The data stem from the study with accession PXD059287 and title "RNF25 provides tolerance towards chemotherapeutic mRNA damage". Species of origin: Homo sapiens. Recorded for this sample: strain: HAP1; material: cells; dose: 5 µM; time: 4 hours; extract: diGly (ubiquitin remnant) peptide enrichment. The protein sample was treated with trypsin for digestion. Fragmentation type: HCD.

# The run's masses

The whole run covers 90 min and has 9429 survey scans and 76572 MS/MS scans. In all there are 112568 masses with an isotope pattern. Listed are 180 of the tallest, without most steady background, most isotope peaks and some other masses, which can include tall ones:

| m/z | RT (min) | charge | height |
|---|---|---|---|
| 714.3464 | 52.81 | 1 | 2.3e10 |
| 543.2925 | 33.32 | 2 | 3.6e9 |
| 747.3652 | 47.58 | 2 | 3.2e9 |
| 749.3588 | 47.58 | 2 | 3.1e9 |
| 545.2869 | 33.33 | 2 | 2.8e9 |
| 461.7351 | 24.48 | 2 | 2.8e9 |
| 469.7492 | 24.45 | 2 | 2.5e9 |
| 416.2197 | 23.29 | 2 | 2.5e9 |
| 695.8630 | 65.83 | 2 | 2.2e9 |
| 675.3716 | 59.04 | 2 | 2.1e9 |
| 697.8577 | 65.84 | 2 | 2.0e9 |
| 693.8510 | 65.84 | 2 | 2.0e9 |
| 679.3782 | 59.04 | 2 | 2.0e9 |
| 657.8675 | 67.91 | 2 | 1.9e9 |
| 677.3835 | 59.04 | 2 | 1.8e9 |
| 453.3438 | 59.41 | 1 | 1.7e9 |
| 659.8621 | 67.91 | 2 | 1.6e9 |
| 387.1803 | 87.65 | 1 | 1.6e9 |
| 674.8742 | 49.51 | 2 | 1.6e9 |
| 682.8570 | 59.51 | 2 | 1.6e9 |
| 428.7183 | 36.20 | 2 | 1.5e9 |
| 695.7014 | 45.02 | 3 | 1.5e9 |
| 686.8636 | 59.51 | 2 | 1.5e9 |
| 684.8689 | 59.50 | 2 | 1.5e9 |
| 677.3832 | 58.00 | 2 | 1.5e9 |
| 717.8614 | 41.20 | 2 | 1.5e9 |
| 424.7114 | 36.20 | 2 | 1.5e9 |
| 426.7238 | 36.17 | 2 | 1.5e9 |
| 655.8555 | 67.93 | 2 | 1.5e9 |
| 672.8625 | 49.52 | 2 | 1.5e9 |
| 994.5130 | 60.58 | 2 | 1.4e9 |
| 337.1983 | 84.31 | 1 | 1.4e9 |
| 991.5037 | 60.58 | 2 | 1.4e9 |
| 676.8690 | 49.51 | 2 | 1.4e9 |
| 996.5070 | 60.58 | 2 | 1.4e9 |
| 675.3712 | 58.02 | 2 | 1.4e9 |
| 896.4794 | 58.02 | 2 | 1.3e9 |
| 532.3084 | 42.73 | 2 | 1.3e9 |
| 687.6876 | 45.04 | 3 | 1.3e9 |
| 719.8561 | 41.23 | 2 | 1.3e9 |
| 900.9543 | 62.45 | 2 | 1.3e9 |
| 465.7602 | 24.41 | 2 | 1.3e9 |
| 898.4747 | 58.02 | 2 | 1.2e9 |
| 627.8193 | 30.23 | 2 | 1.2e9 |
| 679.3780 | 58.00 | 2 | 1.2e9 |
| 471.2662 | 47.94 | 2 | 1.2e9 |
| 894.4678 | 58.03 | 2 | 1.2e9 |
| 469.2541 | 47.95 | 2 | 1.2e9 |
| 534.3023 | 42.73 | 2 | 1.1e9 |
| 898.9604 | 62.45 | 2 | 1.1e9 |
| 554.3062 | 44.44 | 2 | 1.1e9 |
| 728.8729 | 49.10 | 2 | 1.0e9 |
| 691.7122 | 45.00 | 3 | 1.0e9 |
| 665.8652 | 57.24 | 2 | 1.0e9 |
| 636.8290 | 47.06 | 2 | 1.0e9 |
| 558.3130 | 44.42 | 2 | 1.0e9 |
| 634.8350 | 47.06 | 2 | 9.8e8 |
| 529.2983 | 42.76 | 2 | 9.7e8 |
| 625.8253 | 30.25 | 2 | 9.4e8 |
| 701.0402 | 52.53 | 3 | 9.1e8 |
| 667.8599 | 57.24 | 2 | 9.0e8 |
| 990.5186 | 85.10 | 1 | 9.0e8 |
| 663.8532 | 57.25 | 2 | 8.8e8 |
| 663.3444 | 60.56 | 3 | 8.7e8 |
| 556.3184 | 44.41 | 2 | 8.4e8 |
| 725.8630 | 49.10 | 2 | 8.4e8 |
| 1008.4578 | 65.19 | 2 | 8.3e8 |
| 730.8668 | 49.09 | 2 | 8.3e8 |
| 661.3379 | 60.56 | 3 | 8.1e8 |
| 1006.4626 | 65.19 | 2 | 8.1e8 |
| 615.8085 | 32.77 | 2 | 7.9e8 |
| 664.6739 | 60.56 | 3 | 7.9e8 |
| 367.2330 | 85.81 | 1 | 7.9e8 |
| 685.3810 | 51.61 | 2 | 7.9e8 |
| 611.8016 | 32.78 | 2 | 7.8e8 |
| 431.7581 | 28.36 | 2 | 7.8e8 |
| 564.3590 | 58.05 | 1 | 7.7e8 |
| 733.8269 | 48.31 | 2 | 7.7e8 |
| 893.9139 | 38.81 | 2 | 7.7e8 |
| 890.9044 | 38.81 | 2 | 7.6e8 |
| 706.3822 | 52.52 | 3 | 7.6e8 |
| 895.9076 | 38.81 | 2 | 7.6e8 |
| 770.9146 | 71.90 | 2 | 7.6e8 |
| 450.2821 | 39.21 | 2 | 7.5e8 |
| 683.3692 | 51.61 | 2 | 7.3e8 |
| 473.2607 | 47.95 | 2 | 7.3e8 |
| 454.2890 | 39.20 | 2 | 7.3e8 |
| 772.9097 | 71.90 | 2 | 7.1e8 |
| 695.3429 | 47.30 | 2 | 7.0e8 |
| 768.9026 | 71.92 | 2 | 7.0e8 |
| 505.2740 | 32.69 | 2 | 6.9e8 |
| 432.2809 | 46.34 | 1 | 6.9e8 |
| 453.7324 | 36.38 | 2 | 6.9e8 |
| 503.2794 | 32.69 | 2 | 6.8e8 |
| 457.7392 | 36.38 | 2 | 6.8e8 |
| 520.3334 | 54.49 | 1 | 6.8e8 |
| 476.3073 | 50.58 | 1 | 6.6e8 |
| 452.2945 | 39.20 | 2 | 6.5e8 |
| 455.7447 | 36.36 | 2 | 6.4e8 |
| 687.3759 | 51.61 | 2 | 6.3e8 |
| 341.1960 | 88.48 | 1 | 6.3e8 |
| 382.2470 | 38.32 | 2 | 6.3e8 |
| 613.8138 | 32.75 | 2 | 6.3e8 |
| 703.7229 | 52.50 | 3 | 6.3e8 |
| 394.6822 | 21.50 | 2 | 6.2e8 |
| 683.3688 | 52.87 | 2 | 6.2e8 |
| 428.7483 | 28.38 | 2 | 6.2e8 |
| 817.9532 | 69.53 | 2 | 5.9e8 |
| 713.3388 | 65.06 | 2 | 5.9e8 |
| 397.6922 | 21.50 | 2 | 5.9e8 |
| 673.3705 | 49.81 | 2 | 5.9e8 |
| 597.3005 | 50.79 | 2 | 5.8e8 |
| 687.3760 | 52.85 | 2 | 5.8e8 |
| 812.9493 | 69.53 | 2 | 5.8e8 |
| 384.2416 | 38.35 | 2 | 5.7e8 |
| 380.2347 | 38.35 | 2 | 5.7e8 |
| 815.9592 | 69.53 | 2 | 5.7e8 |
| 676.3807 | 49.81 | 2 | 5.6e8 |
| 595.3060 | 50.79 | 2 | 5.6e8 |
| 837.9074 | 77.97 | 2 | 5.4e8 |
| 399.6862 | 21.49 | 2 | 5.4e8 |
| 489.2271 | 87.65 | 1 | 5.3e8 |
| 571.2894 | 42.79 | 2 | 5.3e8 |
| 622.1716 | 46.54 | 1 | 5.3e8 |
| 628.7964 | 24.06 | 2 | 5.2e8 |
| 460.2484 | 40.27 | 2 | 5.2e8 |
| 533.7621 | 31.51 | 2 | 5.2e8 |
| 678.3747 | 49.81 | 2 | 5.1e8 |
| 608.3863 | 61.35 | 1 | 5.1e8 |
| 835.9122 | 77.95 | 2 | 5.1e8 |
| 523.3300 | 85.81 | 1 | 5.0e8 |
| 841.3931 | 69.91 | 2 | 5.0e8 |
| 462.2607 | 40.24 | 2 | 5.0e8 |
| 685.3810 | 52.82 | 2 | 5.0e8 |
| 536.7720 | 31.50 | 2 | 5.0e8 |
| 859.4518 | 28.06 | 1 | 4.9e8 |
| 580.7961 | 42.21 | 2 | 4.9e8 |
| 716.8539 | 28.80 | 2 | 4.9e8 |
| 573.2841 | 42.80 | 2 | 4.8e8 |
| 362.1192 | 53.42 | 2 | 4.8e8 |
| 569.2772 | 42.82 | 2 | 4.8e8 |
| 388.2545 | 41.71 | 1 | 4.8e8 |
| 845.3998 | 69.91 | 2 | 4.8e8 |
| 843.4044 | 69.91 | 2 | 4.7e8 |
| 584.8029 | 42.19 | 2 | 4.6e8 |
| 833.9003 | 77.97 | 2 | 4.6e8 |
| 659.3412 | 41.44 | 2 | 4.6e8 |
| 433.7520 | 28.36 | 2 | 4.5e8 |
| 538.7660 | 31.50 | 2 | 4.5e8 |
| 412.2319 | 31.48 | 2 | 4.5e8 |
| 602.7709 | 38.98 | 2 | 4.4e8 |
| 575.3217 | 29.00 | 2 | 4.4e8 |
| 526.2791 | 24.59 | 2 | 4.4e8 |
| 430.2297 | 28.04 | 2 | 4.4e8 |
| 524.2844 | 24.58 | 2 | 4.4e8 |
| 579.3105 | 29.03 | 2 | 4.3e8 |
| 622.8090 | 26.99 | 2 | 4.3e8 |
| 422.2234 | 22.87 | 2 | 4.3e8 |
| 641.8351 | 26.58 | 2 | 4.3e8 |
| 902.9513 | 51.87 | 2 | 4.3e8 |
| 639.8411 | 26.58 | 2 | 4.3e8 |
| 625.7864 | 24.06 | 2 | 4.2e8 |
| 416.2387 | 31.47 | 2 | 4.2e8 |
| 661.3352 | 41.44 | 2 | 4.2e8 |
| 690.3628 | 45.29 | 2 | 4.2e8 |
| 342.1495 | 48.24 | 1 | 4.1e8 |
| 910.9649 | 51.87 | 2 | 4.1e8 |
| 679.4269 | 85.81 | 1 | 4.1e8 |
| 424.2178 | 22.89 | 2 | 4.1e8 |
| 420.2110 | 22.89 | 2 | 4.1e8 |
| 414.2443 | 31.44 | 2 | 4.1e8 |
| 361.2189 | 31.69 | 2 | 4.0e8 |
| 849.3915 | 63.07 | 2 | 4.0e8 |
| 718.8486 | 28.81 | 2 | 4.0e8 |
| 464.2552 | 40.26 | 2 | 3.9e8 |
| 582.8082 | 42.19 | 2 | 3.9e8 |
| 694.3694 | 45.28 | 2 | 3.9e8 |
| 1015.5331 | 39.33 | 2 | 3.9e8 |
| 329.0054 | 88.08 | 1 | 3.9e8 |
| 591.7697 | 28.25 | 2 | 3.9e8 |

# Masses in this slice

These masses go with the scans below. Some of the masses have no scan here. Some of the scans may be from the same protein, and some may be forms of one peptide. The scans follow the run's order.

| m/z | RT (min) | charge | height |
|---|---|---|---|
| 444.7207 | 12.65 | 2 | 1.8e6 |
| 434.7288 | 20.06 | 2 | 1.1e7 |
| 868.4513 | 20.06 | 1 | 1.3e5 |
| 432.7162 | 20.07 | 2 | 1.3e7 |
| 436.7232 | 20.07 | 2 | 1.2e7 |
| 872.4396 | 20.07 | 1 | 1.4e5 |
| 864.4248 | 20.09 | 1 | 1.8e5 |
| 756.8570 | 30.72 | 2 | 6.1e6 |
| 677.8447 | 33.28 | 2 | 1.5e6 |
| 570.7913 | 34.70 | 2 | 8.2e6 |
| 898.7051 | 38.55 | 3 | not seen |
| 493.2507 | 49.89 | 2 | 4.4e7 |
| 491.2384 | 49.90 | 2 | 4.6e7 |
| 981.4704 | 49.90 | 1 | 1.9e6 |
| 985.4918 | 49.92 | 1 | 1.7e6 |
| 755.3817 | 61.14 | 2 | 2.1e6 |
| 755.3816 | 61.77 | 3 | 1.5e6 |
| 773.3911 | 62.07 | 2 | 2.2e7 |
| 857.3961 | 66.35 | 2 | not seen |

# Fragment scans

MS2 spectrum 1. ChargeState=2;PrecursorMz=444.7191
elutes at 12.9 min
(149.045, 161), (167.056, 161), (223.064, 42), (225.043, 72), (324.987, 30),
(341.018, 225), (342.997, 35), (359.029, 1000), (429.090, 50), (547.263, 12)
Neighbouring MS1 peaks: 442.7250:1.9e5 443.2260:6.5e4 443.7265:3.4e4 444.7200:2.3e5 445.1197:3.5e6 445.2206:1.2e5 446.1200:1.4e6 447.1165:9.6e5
Candidate: GGAGVGSM(ox)TK(+8)
Posterior probability: 50%
Source protein: Small ribosomal subunit protein eS19 (RPS19, P39019), if the peptide is right
Annotated peaks:
m/z 547.26: y5

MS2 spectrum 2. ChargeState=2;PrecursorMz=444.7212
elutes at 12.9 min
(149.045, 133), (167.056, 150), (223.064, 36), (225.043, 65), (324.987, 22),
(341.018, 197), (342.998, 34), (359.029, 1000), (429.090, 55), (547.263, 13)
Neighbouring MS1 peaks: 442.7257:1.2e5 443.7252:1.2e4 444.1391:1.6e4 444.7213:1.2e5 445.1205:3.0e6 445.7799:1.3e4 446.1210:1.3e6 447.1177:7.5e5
Candidate: GGAGVGSM(ox)TK(+8)
Posterior probability: 60%
Source protein: Small ribosomal subunit protein eS19 (RPS19, P39019), if the peptide is right
Annotated peaks:
m/z 547.26: y5

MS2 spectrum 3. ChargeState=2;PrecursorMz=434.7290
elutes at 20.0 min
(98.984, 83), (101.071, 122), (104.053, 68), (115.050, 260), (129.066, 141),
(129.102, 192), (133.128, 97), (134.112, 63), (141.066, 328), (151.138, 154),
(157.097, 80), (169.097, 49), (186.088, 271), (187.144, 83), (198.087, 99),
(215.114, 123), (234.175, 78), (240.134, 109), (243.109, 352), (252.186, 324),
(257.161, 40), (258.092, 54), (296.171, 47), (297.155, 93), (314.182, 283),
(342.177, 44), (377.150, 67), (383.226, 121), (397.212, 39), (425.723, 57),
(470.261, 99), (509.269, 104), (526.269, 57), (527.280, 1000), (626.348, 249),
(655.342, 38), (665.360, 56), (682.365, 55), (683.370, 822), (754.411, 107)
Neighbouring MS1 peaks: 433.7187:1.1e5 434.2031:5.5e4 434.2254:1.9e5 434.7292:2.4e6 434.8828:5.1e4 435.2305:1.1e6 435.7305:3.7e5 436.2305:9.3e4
Candidate: GGAGVGSMTK(+4)
Posterior probability: 99%
Source protein: Small ribosomal subunit protein eS19 (RPS19, P39019)
Annotated peaks:
m/z 101.07: internal GA-28
m/z 104.05: immonium M
m/z 115.05: b2
m/z 129.07: internal GA
m/z 129.10: internal GV-28
m/z 133.13: y1-18
m/z 134.11: y1-17
m/z 151.14: y1
m/z 157.10: internal GV
m/z 186.09: b3
m/z 215.11: a4
m/z 234.18: y2-18
m/z 243.11: b4
m/z 252.19: y2
m/z 314.18: a5
m/z 342.18: b5
m/z 377.15: internal GSMT
m/z 383.23: y3
m/z 397.21: y9-18^2
m/z 425.72: parent-18^2
m/z 470.26: y4
m/z 509.27: y5-18
m/z 527.28: y5
m/z 626.35: y6
m/z 665.36: y7-18
m/z 683.37: y7
m/z 754.41: y8

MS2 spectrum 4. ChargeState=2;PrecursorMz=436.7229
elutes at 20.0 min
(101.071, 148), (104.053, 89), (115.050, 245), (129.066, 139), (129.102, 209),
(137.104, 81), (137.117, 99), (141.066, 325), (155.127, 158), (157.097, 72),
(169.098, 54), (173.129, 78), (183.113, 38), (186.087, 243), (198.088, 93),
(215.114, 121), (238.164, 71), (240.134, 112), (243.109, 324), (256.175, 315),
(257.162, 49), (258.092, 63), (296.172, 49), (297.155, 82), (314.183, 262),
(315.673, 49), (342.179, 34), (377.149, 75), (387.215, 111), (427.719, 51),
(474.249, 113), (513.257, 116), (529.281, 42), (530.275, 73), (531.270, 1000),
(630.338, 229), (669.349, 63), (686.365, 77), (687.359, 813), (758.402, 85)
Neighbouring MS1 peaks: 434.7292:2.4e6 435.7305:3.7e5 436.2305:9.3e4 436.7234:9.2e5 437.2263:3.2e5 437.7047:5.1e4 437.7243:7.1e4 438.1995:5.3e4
Compared with scan 3, this peptide measures about 3.99 Da heavier. Shared peaks include scan 3's b2, b3, b4 and b5. Shifted by that mass: that scan's y1 to 155.13, y2 to 256.18, y3 to 387.22, y4 to 474.25, y5 to 531.27.
Candidate: GGAGVGSMTK(+8)
Posterior probability: 99%
Source protein: Small ribosomal subunit protein eS19 (RPS19, P39019)
Annotated peaks:
m/z 101.07: internal GA-28
m/z 104.05: immonium M
m/z 115.05: b2
m/z 129.07: internal GA
m/z 129.10: internal GV-28
m/z 137.12: y1-18
m/z 155.13: y1
m/z 157.10: internal GV
m/z 186.09: b3
m/z 215.11: a4
m/z 238.16: y2-18
m/z 243.11: b4
m/z 256.18: y2
m/z 314.18: a5
m/z 315.67: y6^2
m/z 342.18: b5
m/z 377.15: internal GSMT
m/z 387.22: y3
m/z 427.72: parent-18^2
m/z 474.25: y4
m/z 513.26: y5-18
m/z 531.27: y5
m/z 630.34: y6
m/z 669.35: y7-18
m/z 687.36: y7
m/z 758.40: y8

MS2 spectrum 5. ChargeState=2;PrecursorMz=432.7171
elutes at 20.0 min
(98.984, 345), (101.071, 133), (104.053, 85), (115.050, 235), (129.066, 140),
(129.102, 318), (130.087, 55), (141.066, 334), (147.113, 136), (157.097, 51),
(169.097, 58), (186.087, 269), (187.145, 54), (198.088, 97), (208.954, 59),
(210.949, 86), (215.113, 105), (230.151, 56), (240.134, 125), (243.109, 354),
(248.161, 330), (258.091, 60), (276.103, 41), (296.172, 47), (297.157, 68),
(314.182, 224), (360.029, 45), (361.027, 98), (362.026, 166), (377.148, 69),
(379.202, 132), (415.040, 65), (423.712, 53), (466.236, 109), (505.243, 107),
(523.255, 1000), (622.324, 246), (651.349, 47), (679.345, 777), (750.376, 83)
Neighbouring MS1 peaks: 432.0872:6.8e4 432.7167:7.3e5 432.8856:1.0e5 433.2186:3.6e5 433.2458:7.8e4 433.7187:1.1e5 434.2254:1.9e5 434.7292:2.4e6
Relative to scan 3, this peptide measures about 4.02 Da lighter. The peaks in common include scan 3's b2, b3 and b4. Moved by the same mass: that scan's y1 to 147.11, y2 to 248.16, y3 to 379.20, y4 to 466.24, y5 to 523.26.
Candidate: GGAGVGSMTK
Posterior probability: 99%
Source protein: Small ribosomal subunit protein eS19 (RPS19, P39019)
Annotated peaks:
m/z 101.07: internal GA-28
m/z 104.05: immonium M
m/z 115.05: b2
m/z 129.07: internal GA
m/z 129.10: y1-18
m/z 130.09: y1-17
m/z 147.11: y1
m/z 157.10: internal GV
m/z 186.09: b3
m/z 215.11: a4
m/z 230.15: y2-18
m/z 243.11: b4
m/z 248.16: y2
m/z 258.09: internal GSM-18
m/z 276.10: internal GSM
m/z 377.15: internal GSMT
m/z 379.20: y3
m/z 423.71: parent-18^2
m/z 466.24: y4
m/z 505.24: y5-18
m/z 523.26: y5
m/z 622.32: y6
m/z 679.35: y7
m/z 750.38: y8

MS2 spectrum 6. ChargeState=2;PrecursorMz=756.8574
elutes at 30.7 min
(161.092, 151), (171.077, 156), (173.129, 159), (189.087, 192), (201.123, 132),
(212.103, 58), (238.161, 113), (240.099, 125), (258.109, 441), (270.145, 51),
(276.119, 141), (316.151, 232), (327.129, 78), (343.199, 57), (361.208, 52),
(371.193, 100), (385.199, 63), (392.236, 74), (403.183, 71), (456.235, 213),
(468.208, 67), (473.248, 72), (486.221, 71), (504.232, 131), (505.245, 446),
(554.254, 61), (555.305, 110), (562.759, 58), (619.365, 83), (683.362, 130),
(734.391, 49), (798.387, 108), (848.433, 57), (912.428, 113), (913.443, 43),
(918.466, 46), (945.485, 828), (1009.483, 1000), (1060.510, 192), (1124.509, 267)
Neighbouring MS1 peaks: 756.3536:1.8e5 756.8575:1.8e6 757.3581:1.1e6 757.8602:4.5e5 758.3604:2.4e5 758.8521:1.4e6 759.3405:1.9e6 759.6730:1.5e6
Candidate: TSSLDPNDQVAM(ox)GR(+6)
Posterior probability: 99%
Source protein: Protein AATF (AATF, Q9NY61)
Annotated peaks:
m/z 161.09: a2
m/z 171.08: b2-18
m/z 173.13: internal SL-28
m/z 189.09: b2
m/z 201.12: internal SL
m/z 212.10: internal PN
m/z 238.16: y2
m/z 258.11: b3-18
m/z 276.12: b3
m/z 316.15: internal SLD
m/z 327.13: internal DPN
m/z 371.19: b4-18
m/z 385.20: y3
m/z 392.24: y4-64
m/z 403.18: internal SSLD
m/z 456.24: y4
m/z 473.25: y9-64^2
m/z 486.22: b5-18
m/z 504.23: b5
m/z 505.25: y9^2
m/z 554.25: internal PNDQV
m/z 555.31: y5
m/z 562.76: y10^2
m/z 619.37: y6-64
m/z 683.36: y6
m/z 734.39: y7-64
m/z 798.39: y7
m/z 848.43: y8-64
m/z 912.43: y8
m/z 945.49: y9-64
m/z 1009.48: y9
m/z 1060.51: y10-64
m/z 1124.51: y10

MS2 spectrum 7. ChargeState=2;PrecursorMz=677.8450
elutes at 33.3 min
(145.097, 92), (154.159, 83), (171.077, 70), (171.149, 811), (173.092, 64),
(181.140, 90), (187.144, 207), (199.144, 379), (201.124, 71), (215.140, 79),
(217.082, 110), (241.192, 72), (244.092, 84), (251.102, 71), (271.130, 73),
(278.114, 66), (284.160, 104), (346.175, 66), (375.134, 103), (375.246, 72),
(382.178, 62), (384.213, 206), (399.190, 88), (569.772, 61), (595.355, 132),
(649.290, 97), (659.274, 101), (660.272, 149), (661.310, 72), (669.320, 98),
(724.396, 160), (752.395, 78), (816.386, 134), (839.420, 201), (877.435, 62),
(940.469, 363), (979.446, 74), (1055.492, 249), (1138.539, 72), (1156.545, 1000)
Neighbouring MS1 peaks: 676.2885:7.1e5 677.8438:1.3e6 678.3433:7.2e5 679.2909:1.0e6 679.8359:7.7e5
Candidate: VVTDTDETELAR(+6)
Posterior probability: 99%
Source protein: Eukaryotic translation initiation factor 2 subunit 1 (EIF2S1, P05198)
Annotated peaks:
m/z 171.15: a2
m/z 181.14: y1
m/z 199.14: b2
m/z 201.12: internal VT
m/z 217.08: internal TD
m/z 569.77: y10-18^2
m/z 595.36: y5
m/z 724.40: y6
m/z 839.42: y7
m/z 940.47: y8
m/z 1055.49: y9
m/z 1138.54: y10-18
m/z 1156.55: y10

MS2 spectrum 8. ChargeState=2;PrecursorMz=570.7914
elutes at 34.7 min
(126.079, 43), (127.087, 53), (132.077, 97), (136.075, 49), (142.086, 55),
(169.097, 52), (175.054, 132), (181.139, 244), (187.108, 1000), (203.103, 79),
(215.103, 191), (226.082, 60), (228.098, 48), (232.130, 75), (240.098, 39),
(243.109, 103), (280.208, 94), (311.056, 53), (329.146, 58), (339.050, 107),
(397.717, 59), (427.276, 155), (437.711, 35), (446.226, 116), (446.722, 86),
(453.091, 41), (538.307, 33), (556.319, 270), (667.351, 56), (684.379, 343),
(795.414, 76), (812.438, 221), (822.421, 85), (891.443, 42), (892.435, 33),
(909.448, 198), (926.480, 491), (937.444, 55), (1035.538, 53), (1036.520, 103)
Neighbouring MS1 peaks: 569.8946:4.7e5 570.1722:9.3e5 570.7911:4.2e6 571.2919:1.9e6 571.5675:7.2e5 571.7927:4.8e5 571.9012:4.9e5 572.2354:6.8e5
Candidate: DVNQQEFVR(+6)
Posterior probability: 99%
Source protein: Small ribosomal subunit protein eS19 (RPS19, P39019)
Annotated peaks:
m/z 181.14: y1
m/z 187.11: a2
m/z 215.10: b2
m/z 243.11: internal NQ
m/z 280.21: y2
m/z 329.15: b3
m/z 397.72: y6-18^2
m/z 427.28: y3
m/z 538.31: y4-18
m/z 556.32: y4
m/z 667.35: y5-17
m/z 684.38: y5
m/z 795.41: y6-17
m/z 812.44: y6
m/z 909.45: y7-17
m/z 926.48: y7

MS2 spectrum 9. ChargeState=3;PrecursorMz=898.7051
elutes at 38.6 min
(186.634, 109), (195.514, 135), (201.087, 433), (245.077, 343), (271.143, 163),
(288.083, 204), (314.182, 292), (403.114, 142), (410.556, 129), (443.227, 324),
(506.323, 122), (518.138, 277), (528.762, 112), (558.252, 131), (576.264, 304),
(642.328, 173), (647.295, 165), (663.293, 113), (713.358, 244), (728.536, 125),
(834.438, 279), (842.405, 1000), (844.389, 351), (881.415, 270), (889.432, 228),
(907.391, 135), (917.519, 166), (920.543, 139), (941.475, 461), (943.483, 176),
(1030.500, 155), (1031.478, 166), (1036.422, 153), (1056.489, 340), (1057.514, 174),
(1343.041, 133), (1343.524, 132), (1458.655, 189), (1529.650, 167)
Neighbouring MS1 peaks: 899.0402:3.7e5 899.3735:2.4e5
Candidate: LERENAEVDGDDDAEEMEAK(gg)AED
Posterior probability: 90%
Source protein: Eukaryotic translation initiation factor 2 subunit 1 (EIF2S1, P05198)
Annotated peaks:
m/z 201.09: internal AE
m/z 245.08: y2-18
m/z 288.08: internal DGD
m/z 314.18: internal AK(gg)
m/z 403.11: internal DGDD
m/z 443.23: internal EAK(gg)
m/z 558.25: y4-18
m/z 576.26: y4
m/z 642.33: b5
m/z 647.30: y5
m/z 663.29: b12-18^2
m/z 713.36: b6
m/z 842.41: b7
m/z 907.39: y7
m/z 941.48: b8
m/z 1036.42: y8
m/z 1056.49: b9
m/z 1529.65: b14

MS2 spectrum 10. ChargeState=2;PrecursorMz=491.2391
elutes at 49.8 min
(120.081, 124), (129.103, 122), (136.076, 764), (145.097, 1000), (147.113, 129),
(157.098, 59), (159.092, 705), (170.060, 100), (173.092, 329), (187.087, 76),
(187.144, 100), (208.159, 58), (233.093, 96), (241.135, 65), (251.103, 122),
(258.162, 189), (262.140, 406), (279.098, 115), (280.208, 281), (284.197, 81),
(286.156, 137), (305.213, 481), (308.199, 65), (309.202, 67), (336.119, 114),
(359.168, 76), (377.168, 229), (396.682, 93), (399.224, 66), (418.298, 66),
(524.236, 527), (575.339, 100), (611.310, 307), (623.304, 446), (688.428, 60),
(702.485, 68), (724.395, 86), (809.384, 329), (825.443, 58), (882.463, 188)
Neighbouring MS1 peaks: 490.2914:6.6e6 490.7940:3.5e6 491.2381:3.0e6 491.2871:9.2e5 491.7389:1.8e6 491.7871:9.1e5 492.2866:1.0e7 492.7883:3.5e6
Candidate: TAWVFDDK
Posterior probability: 99%
Source protein: Eukaryotic translation initiation factor 2 subunit 1 (EIF2S1, P05198)
Annotated peaks:
m/z 120.08: immonium F
m/z 129.10: y1-18
m/z 145.10: a2
m/z 147.11: y1
m/z 159.09: immonium W
m/z 173.09: b2
m/z 258.16: internal WV-28
m/z 262.14: y2
m/z 286.16: internal WV
m/z 359.17: b3
m/z 377.17: y3
m/z 396.68: y6-17^2
m/z 524.24: y4
m/z 623.30: y5
m/z 809.38: y6

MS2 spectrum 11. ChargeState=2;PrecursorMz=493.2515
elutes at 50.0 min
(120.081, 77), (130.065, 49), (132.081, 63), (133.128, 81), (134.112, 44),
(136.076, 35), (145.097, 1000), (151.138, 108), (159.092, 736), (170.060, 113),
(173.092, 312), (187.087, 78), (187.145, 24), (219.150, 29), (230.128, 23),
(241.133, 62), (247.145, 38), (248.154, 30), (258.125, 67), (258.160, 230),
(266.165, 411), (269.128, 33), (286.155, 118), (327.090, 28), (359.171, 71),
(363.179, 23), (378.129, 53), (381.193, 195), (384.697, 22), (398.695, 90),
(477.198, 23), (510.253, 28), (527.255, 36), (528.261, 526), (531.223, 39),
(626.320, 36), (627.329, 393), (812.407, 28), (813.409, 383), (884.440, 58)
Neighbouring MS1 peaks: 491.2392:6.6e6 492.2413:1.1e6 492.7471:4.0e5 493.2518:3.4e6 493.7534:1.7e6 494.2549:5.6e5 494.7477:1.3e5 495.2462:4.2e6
Against scan 10, the neutral mass is about 4.02 Da heavier. Shared peaks include scan 10's b2 and b3. Shifted by that mass: scan 10's y1 to 151.14, y2 to 266.17, y3 to 381.19, y4 to 528.26, y5 to 627.33.
Candidate: TAWVFDDK(+4)
Posterior probability: 99%
Source protein: Eukaryotic translation initiation factor 2 subunit 1 (EIF2S1, P05198)
Annotated peaks:
m/z 120.08: immonium F
m/z 133.13: y1-18
m/z 134.11: y1-17
m/z 145.10: a2
m/z 151.14: y1
m/z 159.09: immonium W
m/z 173.09: b2
m/z 219.15: internal VF-28
m/z 230.13: internal AW-28
m/z 247.15: internal VF
m/z 248.15: y2-18
m/z 258.13: internal AW
m/z 258.16: internal WV-28
m/z 266.17: y2
m/z 286.16: internal WV
m/z 359.17: b3
m/z 363.18: y3-18
m/z 378.13: internal FDD
m/z 381.19: y3
m/z 398.70: y6-17^2
m/z 477.20: internal VFDD
m/z 510.25: y4-18
m/z 528.26: y4
m/z 627.33: y5
m/z 813.41: y6
m/z 884.44: y7

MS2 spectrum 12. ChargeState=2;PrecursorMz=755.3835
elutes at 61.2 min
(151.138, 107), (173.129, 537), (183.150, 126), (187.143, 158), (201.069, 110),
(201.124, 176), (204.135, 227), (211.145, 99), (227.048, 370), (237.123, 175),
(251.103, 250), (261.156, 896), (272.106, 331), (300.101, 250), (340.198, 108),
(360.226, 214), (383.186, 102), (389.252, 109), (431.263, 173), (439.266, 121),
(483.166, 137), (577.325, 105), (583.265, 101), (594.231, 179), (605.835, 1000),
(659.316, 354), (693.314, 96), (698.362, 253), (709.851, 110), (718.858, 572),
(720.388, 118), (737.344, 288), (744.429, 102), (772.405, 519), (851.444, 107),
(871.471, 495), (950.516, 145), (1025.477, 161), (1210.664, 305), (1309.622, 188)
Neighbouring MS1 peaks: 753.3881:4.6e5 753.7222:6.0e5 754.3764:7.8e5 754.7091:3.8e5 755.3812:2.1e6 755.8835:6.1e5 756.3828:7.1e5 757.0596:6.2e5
Candidate: C[+125.0477]APK[+114.0429]VLC[+125.0477]AVGGK
Posterior probability: 90%
Source protein: Kelch-like protein 28 (KLHL28, Q9NXS3)
Annotated peaks:
m/z 201.07: a1
m/z 204.14: y2
m/z 261.16: y3
m/z 272.11: a2
m/z 300.10: b2
m/z 340.20: internal PK[+114.0429]
m/z 360.23: y4
m/z 431.26: y5
m/z 439.27: internal PK[+114.0429]V
m/z 605.84: y10^2
m/z 659.32: y6
m/z 772.41: y7
m/z 851.44: b6
m/z 871.47: y8
m/z 1210.66: y10

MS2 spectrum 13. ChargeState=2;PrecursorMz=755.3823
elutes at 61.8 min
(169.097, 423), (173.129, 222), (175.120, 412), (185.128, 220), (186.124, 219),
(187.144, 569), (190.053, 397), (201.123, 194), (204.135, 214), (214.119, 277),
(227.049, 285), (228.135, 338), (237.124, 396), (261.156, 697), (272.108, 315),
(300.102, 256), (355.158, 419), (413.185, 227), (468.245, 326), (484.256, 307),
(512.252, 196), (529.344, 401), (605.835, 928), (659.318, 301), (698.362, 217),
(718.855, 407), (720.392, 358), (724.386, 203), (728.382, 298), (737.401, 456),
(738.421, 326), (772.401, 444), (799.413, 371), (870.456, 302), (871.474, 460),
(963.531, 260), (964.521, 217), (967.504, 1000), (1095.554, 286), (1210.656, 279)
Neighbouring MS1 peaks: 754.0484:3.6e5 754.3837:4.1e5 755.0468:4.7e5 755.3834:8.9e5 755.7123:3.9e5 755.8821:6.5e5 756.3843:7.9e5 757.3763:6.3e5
Same precursor as scan 12. The peaks in common include scan 12's b2, y2, y3, y6, y7, y8, y10 and y10^2.
Candidate: C[+125.0477]APK[+114.0429]VLC[+125.0477]AVGGK
Posterior probability: 90%
Source protein: Kelch-like protein 28 (KLHL28, Q9NXS3)
Annotated peaks:
m/z 186.12: y2-18
m/z 204.14: y2
m/z 214.12: internal VGG
m/z 228.14: internal AVG
m/z 261.16: y3
m/z 272.11: a2
m/z 300.10: b2
m/z 413.19: internal LC[+125.0477]A
m/z 512.25: internal VLC[+125.0477]A
m/z 605.84: y10^2
m/z 659.32: y6
m/z 772.40: y7
m/z 871.47: y8
m/z 1210.66: y10

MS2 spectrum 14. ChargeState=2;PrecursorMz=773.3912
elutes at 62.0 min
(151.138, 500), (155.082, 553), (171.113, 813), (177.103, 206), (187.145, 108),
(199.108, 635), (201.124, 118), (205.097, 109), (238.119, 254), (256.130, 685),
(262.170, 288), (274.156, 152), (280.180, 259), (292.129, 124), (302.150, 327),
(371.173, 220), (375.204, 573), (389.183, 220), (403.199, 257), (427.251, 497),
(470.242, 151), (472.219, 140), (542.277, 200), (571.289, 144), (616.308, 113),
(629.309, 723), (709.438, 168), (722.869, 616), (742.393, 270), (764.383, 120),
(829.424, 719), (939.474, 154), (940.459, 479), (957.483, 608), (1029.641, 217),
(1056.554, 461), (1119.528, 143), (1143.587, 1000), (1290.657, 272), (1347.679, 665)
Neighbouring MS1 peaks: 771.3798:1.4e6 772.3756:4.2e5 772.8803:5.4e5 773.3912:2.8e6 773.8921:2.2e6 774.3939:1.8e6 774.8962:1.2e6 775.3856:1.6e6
Candidate: TPGFSVQSISDFEK(+4)
Posterior probability: 99%
Source protein: Protein AATF (AATF, Q9NY61)
Annotated peaks:
m/z 151.14: y1
m/z 155.08: internal PG
m/z 171.11: a2
m/z 177.10: internal GF-28
m/z 199.11: b2
m/z 201.12: internal SI
m/z 205.10: internal GF
m/z 238.12: b3-18
m/z 256.13: b3
m/z 262.17: y2-18
m/z 280.18: y2
m/z 292.13: internal GFS
m/z 302.15: internal PGF
m/z 375.20: a4
m/z 389.18: internal PGFS
m/z 403.20: b4
m/z 427.25: y3
m/z 470.24: y8-18^2
m/z 472.22: b5-18
m/z 542.28: y4
m/z 571.29: b6-18
m/z 616.31: internal PGFSVQ
m/z 629.31: y5
m/z 722.87: y13^2
m/z 742.39: y6
m/z 764.38: parent-18^2
m/z 829.42: y7
m/z 939.47: y8-18
m/z 940.46: y8-17
m/z 957.48: y8
m/z 1056.55: y9
m/z 1119.53: b11
m/z 1143.59: y10
m/z 1290.66: y11
m/z 1347.68: y12

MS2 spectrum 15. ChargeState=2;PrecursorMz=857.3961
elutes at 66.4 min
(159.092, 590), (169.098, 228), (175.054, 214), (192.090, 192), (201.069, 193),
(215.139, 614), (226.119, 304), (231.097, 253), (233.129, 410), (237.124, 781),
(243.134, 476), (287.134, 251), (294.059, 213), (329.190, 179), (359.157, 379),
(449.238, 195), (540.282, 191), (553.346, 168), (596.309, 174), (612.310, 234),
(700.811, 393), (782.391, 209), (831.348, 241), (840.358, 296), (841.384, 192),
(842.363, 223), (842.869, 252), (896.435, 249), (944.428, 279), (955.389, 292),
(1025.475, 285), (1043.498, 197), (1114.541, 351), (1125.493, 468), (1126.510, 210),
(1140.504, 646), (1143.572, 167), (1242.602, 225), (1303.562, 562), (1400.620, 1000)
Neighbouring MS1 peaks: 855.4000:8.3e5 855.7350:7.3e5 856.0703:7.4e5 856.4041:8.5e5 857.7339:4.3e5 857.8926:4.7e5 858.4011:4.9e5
Candidate: ELAPYDENWFYTR(+10)
Posterior probability: 99%
Source protein: Small ribosomal subunit protein eS19 (RPS19, P39019)
Annotated peaks:
m/z 159.09: immonium W
m/z 169.10: internal AP
m/z 215.14: a2
m/z 243.13: b2
m/z 449.24: y3
m/z 596.31: y4
m/z 700.81: y10^2
m/z 782.39: y5
m/z 896.44: y6
m/z 1025.48: y7
m/z 1140.50: y8
m/z 1303.56: y9
m/z 1400.62: y10

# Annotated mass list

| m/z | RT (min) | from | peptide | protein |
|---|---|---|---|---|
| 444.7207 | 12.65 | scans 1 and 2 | GGAGVGSM(ox)TK(+8) (uncertain) | RPS19, if the peptide is right |
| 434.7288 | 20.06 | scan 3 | GGAGVGSMTK(+4) | RPS19 |
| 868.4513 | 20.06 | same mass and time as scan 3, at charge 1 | GGAGVGSMTK(+4) | RPS19 |
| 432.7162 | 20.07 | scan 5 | GGAGVGSMTK | RPS19 |
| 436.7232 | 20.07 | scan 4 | GGAGVGSMTK(+8) | RPS19 |
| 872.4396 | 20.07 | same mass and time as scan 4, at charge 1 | GGAGVGSMTK(+8) | RPS19 |
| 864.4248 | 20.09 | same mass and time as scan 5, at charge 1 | GGAGVGSMTK | RPS19 |
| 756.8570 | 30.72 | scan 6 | TSSLDPNDQVAM(ox)GR(+6) | AATF |
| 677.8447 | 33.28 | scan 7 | VVTDTDETELAR(+6) | EIF2S1 |
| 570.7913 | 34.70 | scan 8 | DVNQQEFVR(+6) | RPS19 |
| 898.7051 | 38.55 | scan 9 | LERENAEVDGDDDAEEMEAK(gg)AED | EIF2S1 |
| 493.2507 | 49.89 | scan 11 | TAWVFDDK(+4) | EIF2S1 |
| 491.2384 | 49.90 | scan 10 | TAWVFDDK | EIF2S1 |
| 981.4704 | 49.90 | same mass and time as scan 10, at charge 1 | TAWVFDDK | EIF2S1 |
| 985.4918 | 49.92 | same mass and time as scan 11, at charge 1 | TAWVFDDK(+4) | EIF2S1 |
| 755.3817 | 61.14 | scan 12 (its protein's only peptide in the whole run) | C[+125.0477]APK[+114.0429]VLC[+125.0477]AVGGK | KLHL28 (rests on one peptide) |
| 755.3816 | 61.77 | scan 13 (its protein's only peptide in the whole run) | C[+125.0477]APK[+114.0429]VLC[+125.0477]AVGGK | KLHL28 (rests on one peptide) |
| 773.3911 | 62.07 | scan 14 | TPGFSVQSISDFEK(+4) | AATF |
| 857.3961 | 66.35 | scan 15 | ELAPYDENWFYTR(+10) | RPS19 |

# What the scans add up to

- Scans 3, 4, 5, 8 and 15: 3 peptides of Small ribosomal subunit protein eS19 (RPS19, P39019). These scans cover residues 8-16, 44-56 and 68-77 of its 145 residues. Scans 1 and 2 may belong here too.
- Scans 6 and 14: 2 peptides of Protein AATF (AATF, Q9NY61). These scans cover residues 146-159 and 476-489 of its 560 residues.
- Scans 7, 9, 10 and 11: 3 peptides of Eukaryotic translation initiation factor 2 subunit 1 (EIF2S1, P05198). These scans cover residues 134-141, 277-288 and 293-315 of its 315 residues.